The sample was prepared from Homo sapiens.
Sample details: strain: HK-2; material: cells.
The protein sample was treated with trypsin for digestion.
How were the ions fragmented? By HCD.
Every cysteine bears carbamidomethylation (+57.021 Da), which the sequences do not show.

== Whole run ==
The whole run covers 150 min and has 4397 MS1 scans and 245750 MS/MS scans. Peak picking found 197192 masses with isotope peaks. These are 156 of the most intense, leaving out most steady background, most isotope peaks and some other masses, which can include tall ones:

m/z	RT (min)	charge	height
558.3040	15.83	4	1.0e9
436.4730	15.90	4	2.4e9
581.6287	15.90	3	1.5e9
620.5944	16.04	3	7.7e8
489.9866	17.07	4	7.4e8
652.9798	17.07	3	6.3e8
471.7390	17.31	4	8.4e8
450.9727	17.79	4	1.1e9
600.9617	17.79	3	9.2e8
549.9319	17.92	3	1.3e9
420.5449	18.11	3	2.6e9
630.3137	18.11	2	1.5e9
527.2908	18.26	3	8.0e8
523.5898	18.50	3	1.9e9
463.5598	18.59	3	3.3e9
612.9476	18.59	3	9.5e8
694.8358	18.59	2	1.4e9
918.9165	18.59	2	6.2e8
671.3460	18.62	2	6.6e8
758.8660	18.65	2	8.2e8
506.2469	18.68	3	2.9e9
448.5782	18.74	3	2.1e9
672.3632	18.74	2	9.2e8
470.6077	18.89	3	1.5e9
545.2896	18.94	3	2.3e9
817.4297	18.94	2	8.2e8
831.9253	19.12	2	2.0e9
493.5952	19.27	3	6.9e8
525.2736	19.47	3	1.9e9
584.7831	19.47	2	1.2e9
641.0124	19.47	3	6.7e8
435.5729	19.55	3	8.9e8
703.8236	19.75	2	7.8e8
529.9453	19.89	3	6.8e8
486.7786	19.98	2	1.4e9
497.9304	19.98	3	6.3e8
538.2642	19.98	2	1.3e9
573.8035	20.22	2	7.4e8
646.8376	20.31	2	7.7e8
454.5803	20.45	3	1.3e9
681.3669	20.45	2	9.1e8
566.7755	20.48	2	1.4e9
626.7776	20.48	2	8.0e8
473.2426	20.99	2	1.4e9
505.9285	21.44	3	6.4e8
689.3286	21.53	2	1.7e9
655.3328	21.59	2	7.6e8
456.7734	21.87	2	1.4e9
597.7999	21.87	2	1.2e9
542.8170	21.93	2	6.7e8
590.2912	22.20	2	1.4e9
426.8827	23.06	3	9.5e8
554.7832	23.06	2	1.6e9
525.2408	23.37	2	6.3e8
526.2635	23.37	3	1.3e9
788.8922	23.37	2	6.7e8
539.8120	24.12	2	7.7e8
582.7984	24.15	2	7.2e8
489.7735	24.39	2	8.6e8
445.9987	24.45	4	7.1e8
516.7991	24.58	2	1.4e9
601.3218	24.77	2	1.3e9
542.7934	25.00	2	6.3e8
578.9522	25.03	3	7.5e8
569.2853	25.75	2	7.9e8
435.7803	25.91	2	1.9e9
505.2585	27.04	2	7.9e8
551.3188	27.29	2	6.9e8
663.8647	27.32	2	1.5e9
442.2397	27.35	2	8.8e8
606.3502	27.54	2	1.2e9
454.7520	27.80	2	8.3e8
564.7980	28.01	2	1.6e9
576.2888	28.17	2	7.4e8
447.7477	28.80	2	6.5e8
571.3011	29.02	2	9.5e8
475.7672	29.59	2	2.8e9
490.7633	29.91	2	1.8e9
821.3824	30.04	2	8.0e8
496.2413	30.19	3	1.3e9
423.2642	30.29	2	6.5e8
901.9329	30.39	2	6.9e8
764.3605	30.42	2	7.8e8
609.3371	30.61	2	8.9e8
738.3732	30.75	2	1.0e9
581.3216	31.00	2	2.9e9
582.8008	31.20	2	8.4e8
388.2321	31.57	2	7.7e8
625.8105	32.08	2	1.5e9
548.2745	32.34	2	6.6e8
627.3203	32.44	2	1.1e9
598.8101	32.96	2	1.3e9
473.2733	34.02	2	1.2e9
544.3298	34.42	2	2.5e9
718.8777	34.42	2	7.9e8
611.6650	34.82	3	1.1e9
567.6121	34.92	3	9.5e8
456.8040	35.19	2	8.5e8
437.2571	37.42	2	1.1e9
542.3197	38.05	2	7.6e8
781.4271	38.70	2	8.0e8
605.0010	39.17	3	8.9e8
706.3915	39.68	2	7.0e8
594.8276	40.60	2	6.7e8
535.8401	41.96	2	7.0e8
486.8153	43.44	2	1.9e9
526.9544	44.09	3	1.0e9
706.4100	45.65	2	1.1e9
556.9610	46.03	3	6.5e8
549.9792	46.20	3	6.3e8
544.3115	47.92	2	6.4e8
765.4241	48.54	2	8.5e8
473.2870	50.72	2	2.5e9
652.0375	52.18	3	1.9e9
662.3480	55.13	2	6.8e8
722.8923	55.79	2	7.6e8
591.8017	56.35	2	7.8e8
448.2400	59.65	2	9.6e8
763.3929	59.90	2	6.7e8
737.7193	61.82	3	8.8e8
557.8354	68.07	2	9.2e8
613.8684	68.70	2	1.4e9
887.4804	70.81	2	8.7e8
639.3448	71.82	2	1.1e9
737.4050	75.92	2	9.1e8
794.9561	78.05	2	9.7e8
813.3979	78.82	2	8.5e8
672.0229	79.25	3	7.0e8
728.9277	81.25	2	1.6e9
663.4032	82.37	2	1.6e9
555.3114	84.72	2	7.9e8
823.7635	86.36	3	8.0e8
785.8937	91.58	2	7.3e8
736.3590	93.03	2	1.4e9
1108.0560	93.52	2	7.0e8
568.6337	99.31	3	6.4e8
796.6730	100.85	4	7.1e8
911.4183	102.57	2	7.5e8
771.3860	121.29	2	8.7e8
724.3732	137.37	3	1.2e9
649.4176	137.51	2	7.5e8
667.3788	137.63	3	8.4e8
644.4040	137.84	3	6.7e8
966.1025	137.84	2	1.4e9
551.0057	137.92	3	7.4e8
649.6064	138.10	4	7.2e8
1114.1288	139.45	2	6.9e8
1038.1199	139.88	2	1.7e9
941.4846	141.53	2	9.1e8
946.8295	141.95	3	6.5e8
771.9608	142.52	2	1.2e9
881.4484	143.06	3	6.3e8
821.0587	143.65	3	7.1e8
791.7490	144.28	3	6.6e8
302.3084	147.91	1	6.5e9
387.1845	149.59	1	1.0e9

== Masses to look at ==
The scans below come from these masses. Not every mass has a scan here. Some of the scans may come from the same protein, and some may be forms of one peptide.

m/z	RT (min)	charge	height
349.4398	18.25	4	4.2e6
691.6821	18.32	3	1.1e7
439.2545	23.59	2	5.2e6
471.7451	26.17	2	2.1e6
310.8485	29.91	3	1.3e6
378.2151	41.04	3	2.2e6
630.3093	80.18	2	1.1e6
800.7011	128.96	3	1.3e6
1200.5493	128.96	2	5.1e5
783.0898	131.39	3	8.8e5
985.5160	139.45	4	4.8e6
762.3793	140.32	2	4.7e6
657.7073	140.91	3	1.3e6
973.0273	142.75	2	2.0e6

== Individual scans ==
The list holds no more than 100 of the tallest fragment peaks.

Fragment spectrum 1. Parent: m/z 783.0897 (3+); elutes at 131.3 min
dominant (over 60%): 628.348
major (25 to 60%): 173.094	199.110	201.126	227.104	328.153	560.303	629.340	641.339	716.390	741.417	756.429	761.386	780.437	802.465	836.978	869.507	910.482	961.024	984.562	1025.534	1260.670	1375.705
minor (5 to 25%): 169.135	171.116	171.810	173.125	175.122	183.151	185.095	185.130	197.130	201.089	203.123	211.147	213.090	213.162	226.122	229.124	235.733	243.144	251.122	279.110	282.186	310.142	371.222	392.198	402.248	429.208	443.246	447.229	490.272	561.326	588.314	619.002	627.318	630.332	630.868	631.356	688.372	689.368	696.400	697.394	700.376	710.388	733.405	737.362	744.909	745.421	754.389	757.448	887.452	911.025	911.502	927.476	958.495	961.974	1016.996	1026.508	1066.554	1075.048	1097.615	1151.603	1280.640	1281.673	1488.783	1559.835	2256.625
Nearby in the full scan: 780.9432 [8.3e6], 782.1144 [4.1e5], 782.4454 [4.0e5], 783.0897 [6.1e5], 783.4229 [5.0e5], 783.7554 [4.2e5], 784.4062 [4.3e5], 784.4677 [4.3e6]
Assignment: AEPETFLALDYLDIKPINER
How sure: almost certain, 99%
Peaks accounted for:
175.122	y1
628.348	y5
756.429	y6
869.507	y7
984.562	y8
1097.615	y9
1260.670	y10
1375.705	y11
688.372	y11^2+
1488.783	y12
744.909	y12^2+
1559.835	y13
780.437	y13^2+
836.978	y14^2+
961.024	y16^2+
1025.534	y17^2+
201.089	b2
173.094	a2

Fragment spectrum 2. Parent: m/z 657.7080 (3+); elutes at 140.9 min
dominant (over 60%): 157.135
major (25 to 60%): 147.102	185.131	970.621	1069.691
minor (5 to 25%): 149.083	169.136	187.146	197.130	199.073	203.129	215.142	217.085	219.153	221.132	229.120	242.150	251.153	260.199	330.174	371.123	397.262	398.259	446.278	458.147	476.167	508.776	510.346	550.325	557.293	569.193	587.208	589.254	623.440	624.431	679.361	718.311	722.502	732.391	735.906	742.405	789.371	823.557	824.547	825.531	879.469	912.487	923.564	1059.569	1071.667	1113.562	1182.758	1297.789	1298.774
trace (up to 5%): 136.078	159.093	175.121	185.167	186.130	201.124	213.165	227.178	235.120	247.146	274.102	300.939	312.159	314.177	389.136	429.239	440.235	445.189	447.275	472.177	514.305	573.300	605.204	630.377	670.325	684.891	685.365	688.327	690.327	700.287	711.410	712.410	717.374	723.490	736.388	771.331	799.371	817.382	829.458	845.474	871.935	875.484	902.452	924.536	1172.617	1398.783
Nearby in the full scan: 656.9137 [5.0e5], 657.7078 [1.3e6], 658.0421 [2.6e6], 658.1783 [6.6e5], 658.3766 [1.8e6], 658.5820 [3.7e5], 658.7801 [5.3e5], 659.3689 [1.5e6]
Assignment: AIESGDTDLVFTVLLHLK
How sure: almost certain, 99%
Peaks accounted for:
260.199	y2
397.262	y3
510.346	y4
623.440	y5
722.502	y6
823.557	y7
970.621	y8
1069.691	y9
1297.789	y11
185.131	b2
314.177	b3
771.331	b8-H2O
157.135	a2
389.136	internal-ESGD
429.239	internal-TDLV

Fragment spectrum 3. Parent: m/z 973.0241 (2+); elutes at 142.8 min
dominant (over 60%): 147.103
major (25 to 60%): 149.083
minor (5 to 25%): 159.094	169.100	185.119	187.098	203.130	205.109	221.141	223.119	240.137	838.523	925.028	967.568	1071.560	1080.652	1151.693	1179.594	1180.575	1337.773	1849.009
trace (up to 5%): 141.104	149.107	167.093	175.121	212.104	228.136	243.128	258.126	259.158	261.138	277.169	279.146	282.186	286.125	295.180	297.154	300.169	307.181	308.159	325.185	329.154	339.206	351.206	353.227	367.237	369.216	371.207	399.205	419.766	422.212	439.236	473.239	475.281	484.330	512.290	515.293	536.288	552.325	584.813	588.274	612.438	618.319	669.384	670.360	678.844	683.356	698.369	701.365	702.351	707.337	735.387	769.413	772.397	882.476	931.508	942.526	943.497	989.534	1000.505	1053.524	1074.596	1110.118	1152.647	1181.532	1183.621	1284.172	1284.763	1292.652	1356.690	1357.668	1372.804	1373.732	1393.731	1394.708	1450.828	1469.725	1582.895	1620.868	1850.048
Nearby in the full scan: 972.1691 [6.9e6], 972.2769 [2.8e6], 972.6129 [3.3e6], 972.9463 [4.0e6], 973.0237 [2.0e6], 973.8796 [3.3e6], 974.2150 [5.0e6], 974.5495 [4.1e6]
Assignment: NPLNITLPFSFIDYYK
How sure: more likely than not, 75%
Runners-up: other (less likely, 25%)
Peaks accounted for:
473.239	y3
588.274	y4
701.365	y5
1179.594	y9
1292.652	y10
1393.731	y11
1620.868	y13
212.104	b2
325.185	b3
439.236	b4
552.325	b5
683.356	y5-H2O
307.181	b3-H2O
308.159	b3-NH3
422.212	b4-NH3

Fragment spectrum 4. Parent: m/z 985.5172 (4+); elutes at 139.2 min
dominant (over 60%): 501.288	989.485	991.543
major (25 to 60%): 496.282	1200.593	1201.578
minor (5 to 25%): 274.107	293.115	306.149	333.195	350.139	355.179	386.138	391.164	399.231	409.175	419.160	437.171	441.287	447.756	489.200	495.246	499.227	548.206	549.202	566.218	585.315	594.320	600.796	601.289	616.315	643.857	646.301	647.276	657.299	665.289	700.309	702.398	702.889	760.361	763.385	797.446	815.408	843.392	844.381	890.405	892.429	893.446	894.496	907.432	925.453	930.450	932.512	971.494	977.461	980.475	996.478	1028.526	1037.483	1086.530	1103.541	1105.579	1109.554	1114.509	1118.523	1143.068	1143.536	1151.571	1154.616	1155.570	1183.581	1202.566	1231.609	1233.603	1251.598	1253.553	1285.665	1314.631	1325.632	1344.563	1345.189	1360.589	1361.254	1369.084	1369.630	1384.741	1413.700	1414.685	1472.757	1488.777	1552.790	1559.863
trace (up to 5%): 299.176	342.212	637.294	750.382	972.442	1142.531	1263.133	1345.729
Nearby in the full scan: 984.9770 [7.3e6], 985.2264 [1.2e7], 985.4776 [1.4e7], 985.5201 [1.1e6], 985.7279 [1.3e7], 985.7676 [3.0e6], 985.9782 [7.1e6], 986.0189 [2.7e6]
Assignment: SGALGSSQSDFLTPPVGGAPWAVATTVVMYPPPPPPPHR
How sure: about even, 60%
Runners-up: other (about even, 40%)
Peaks accounted for:
797.446	y7
399.231	y7^2+
894.496	y8
447.756	y8^2+
991.543	y9
496.282	y9^2+
1154.616	y10
1285.665	y11
1384.741	y12
1105.579	y20^2+
890.405	b10
1037.483	b11
1251.598	b13
1233.603	b13-H2O

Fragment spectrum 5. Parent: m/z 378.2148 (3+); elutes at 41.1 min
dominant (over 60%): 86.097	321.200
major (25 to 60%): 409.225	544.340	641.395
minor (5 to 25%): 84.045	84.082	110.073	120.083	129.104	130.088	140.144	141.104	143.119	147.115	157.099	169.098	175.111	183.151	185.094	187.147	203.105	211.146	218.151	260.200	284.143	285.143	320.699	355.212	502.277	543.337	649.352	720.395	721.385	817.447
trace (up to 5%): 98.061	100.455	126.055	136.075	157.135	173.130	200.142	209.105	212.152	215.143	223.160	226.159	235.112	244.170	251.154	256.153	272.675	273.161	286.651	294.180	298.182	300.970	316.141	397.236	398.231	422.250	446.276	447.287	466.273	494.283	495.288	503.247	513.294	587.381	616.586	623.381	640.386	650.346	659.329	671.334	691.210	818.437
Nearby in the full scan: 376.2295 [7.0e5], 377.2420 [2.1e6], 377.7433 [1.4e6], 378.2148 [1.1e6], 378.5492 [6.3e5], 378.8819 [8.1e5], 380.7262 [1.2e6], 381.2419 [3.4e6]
Assignment: TTLPAFFHAK
How sure: almost certain, 99%
Peaks accounted for:
147.115	y1
218.151	y2
355.212	y3
502.277	y4
649.352	y5
720.395	y6
817.447	y7
409.225	y7^2+
203.105	b2
129.104	y1-H2O
130.088	y1-NH3
200.142	y2-H2O
185.094	b2-H2O
298.182	b3-H2O
466.273	b5-H2O
175.111	a2
141.104	internal-PA-CO
169.098	internal-PA
183.151	internal-LP-CO
187.147	internal-TL-CO
209.105	internal-HA
211.146	internal-LP
215.143	internal-TL
503.247	internal-AFFH
671.334	internal-PAFFHA
84.082	imm K-NH3
86.097	imm L/I
110.073	imm H
120.083	imm F

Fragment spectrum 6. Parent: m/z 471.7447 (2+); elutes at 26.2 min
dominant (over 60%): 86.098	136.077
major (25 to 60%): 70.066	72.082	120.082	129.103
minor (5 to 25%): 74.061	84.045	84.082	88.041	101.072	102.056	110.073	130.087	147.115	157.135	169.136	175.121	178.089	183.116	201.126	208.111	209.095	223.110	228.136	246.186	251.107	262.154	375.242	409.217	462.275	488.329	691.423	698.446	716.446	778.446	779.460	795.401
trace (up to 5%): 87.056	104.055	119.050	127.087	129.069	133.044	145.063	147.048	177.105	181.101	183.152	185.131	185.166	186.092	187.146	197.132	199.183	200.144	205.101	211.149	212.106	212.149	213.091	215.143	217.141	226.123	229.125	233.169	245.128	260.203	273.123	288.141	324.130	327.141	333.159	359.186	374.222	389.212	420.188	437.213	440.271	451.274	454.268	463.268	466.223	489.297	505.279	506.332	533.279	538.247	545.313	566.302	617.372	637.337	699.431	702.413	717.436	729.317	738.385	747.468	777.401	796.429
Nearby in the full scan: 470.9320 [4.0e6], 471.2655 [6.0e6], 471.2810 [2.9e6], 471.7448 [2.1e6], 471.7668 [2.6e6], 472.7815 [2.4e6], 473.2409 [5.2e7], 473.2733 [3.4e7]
Assignment: FGTADLYR
How sure: highly likely, 85%
Runners-up: other (less likely, 15%)
Peaks accounted for:
175.121	y1
451.274	y3
566.302	y4
637.337	y5
738.385	y6
795.401	y7
205.101	b2
777.401	y7-H2O
288.141	b3-H2O
177.105	a2
74.061	imm T
86.098	imm L/I
88.041	imm D
120.082	imm F
136.077	imm Y

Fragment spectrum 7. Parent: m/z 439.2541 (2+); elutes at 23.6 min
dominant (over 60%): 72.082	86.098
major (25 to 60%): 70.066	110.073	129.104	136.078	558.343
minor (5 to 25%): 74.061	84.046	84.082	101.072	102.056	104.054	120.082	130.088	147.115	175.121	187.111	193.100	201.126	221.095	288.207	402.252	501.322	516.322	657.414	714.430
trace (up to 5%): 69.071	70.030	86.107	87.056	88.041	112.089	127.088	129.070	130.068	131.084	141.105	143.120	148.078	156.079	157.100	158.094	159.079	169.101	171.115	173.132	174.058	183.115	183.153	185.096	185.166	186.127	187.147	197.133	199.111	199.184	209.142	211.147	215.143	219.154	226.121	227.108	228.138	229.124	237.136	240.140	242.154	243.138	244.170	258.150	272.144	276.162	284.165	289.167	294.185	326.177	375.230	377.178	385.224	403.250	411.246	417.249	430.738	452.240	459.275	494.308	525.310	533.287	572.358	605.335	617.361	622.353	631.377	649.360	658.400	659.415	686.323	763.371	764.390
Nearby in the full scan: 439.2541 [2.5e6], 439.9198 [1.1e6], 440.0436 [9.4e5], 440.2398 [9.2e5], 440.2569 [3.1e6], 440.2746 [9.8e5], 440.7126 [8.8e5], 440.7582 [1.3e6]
Assignment: YGVGVLNR
How sure: almost certain, 99%
Peaks accounted for:
175.121	y1
289.167	y2
402.252	y3
501.322	y4
558.343	y5
657.414	y6
714.430	y7
221.095	b2
158.094	y1-NH3
272.144	y2-NH3
385.224	y3-NH3
193.100	a2
430.738	prec-NH3^2+
129.104	internal-GV-CO
157.100	internal-GV
228.138	internal-LN
72.082	imm V
86.098	imm L/I
87.056	imm N
112.089	imm R-NH3
136.078	imm Y

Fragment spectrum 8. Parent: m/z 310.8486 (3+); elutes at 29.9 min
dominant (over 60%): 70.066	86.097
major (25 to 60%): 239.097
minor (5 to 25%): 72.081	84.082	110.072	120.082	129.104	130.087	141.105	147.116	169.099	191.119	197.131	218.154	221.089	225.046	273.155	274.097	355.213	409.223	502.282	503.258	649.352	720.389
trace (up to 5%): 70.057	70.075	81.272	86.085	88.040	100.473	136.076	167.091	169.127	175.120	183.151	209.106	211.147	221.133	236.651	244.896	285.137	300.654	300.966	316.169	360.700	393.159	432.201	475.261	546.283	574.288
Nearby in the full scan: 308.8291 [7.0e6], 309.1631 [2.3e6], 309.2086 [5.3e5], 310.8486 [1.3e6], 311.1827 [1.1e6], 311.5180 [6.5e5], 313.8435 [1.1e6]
Against scan 5, the neutral mass is about 202.10 Da lighter. The peaks in common include that scan's y1, y2, y3, y4, y5, y6 and y7^2+.
Assignment: LPAFFHAK
How sure: almost certain, 99%
Peaks accounted for:
147.116	y1
218.154	y2
355.213	y3
502.282	y4
649.352	y5
720.389	y6
360.700	y6^2+
409.223	y7^2+
273.155	y7^3+
211.147	b2
129.104	y1-H2O
130.087	y1-NH3
183.151	a2
141.105	internal-PA-CO
169.099	internal-PA
209.106	internal-HA
285.137	internal-FH
316.169	internal-PAF
70.066	imm P
84.082	imm K-NH3
86.097	imm L/I
110.072	imm H
120.082	imm F

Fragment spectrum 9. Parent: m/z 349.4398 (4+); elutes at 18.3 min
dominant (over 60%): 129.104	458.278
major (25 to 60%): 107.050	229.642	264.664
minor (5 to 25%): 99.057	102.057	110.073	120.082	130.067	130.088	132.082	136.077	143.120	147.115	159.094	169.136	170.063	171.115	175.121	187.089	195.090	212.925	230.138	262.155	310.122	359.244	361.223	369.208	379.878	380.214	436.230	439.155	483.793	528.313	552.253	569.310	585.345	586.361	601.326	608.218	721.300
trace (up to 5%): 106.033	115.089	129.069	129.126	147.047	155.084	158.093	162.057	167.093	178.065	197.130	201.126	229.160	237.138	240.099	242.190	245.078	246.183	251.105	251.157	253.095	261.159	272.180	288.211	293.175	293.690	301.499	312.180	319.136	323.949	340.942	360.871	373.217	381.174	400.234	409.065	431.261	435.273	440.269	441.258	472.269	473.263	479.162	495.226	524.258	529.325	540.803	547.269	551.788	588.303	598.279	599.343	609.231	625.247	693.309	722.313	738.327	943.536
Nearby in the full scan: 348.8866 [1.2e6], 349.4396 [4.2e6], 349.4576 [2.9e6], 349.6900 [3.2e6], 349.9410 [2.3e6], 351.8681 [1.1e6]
Assignment: AWGHDELKPVSR
How sure: almost certain, 99%
Peaks accounted for:
175.121	y1
262.155	y2
361.223	y3
458.278	y4
229.642	y4^2+
293.690	y5^2+
943.536	y8
472.269	y8^2+
540.803	y9^2+
360.871	y9^3+
569.310	y10^2+
379.878	y10^3+
158.093	y1-NH3
440.269	y4-H2O
441.258	y4-NH3
381.174	internal-WGH
495.226	internal-HDEL
102.057	imm E
110.073	imm H
159.094	imm W
380.214	y10^3+ isotope

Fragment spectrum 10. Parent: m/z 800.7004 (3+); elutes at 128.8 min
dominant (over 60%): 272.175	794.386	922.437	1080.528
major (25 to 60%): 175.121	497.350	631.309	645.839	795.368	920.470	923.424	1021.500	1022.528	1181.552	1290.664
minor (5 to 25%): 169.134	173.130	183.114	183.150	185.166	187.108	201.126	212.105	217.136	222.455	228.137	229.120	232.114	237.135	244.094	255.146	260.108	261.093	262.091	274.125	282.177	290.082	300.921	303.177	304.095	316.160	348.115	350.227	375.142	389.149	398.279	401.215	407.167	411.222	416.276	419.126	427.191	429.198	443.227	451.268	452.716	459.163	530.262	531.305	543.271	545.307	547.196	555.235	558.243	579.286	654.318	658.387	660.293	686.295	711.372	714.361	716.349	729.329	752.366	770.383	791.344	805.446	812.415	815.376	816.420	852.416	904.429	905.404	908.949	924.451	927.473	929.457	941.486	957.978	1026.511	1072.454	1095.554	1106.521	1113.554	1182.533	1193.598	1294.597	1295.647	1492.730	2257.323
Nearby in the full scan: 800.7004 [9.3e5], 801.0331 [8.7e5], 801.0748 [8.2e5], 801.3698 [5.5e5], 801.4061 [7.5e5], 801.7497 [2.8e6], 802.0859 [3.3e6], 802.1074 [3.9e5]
Assignment: GDMDQIMESVLCVQYTEEPR
How sure: almost certain, 99%
Peaks accounted for:
175.121	y1
272.175	y2
401.215	y3
530.262	y4
631.309	y5
316.160	y5^2+
794.386	y6
922.437	y7
1021.500	y8
1181.552	y9
1294.597	y10
304.095	b3
419.126	b4
547.196	b5
255.146	y2-NH3
904.429	y7-H2O
905.404	y7-NH3
452.716	y7-H2O^2+

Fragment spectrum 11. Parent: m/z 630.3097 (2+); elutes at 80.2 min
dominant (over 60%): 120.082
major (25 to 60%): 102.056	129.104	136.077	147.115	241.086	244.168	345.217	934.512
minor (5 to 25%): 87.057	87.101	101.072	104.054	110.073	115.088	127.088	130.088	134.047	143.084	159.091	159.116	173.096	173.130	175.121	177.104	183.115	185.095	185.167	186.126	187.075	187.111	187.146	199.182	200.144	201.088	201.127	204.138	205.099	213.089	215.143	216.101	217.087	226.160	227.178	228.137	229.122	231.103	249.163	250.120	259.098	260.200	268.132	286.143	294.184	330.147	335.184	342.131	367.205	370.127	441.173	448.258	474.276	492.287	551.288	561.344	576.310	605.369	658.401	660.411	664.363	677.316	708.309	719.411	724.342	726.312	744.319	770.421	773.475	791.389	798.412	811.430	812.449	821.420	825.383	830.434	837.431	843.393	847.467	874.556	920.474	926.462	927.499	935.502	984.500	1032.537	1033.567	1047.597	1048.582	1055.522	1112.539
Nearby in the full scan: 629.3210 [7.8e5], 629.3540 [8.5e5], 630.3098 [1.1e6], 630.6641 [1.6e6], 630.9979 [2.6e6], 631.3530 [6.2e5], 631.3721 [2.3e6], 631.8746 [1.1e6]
Assignment: FGEDFIEQFK
How sure: almost certain, 98%
Peaks accounted for:
147.115	y1
294.184	y2
551.288	y4
664.363	y5
811.430	y6
926.462	y7
1055.522	y8
1112.539	y9
205.099	b2
129.104	y1-H2O
130.088	y1-NH3
177.104	a2
101.072	imm Q
102.056	imm E
120.082	imm F

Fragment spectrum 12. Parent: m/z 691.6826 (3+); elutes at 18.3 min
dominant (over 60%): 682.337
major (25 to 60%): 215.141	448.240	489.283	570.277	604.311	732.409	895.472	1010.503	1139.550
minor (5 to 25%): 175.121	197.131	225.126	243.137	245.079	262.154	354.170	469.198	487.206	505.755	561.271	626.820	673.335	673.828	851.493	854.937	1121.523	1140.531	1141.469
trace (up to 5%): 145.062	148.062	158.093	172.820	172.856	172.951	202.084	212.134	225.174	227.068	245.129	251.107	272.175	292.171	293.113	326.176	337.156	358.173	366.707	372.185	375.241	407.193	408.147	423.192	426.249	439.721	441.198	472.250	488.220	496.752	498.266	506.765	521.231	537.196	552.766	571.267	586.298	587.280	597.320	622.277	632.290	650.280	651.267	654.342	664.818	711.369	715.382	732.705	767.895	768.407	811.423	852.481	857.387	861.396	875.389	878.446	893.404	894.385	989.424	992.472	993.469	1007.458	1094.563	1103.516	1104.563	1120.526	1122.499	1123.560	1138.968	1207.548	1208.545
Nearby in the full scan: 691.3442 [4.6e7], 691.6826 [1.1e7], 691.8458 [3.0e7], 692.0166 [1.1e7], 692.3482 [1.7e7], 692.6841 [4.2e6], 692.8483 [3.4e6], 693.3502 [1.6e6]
Assignment: SGGYSSINNVQDPQKPEPR
How sure: highly likely, 90%
Peaks accounted for:
175.121	y1
272.175	y2
498.266	y4
1094.563	y9
597.320	y10^2+
654.342	y11^2+
711.369	y12^2+
811.423	y14^2+
854.937	y15^2+
145.062	b2
202.084	b3
158.093	y1-NH3

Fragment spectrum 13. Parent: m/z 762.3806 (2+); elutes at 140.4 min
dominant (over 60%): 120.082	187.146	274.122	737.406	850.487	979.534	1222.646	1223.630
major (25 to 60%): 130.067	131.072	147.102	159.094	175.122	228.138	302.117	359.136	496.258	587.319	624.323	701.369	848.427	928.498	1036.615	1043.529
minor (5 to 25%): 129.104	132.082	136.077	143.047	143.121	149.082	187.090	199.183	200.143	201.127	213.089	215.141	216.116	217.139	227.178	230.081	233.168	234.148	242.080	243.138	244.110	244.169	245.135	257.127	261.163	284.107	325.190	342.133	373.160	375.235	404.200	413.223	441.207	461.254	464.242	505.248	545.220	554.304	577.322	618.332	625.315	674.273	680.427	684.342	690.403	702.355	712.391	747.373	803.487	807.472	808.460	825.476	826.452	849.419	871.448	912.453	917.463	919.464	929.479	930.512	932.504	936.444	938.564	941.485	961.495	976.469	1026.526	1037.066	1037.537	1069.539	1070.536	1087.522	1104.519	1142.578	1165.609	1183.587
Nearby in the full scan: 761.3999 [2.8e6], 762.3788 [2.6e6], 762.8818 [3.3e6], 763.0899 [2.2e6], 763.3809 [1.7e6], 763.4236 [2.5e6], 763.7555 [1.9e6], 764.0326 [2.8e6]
Assignment: DWGWEILQSFSR
How sure: almost certain, 99%
Peaks accounted for:
175.122	y1
496.258	y4
624.323	y5
737.406	y6
850.487	y7
979.534	y8
1165.609	y9
1222.646	y10
302.117	b2
359.136	b3
545.220	b4
674.273	b5
284.107	b2-H2O
274.122	a2
120.082	imm F
159.094	imm W

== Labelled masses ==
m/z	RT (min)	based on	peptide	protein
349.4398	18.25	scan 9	AWGHDELKPVSR	MAN1B1
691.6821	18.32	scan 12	SGGYSSINNVQDPQKPEPR	MAN1B1
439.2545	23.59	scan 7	YGVGVLNR	HSPA12A (or a close relative)
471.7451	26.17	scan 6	FGTADLYR	DNAJC9
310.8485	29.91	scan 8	LPAFFHAK	TMX4
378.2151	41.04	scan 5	TTLPAFFHAK	TMX4
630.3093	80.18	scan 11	FGEDFIEQFK	HSPA12A
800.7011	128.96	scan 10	GDMDQIMESVLCVQYTEEPR	DNAJC9
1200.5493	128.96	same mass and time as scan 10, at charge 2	GDMDQIMESVLCVQYTEEPR	DNAJC9
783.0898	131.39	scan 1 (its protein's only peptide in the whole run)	AEPETFLALDYLDIKPINER	SMC1B (rests on one peptide)
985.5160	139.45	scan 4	SGALGSSQSDFLTPPVGGAPWAVATTVVMYPPPPPPPHR (uncertain)	MAN1B1, if the peptide is right
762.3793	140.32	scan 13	DWGWEILQSFSR	MAN1B1
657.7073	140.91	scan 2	AIESGDTDLVFTVLLHLK	VPS16
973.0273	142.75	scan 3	NPLNITLPFSFIDYYK (uncertain)	HSPA12A, if the peptide is right

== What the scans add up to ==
- Scans 5 and 8: 2 peptides of Thioredoxin-related transmembrane protein 4 (TMX4, Q9H1E5). These scans cover residues 106-115 of its 349 residues.
- Scans 6 and 10: 2 peptides of DnaJ homolog subfamily C member 9 (DNAJC9, Q8WXX5). These scans cover residues 11-18 and 139-158 of its 260 residues.
- Scans 7 and 11: 2 peptides of Heat shock 70 kDa protein 12A (HSPA12A, O43301). These scans cover residues 363-372 and 537-544 of its 675 residues. 1 of the peptides could also come from a close relative. Scan 3 may belong here too.
- Scans 9, 12 and 13: 3 peptides of Endoplasmic reticulum mannosyl-oligosaccharide 1,2-alpha-mannosidase (MAN1B1, Q9UKM7). These scans cover residues 268-279, 618-629 and 635-653 of its 699 residues. Scan 4 may belong here too.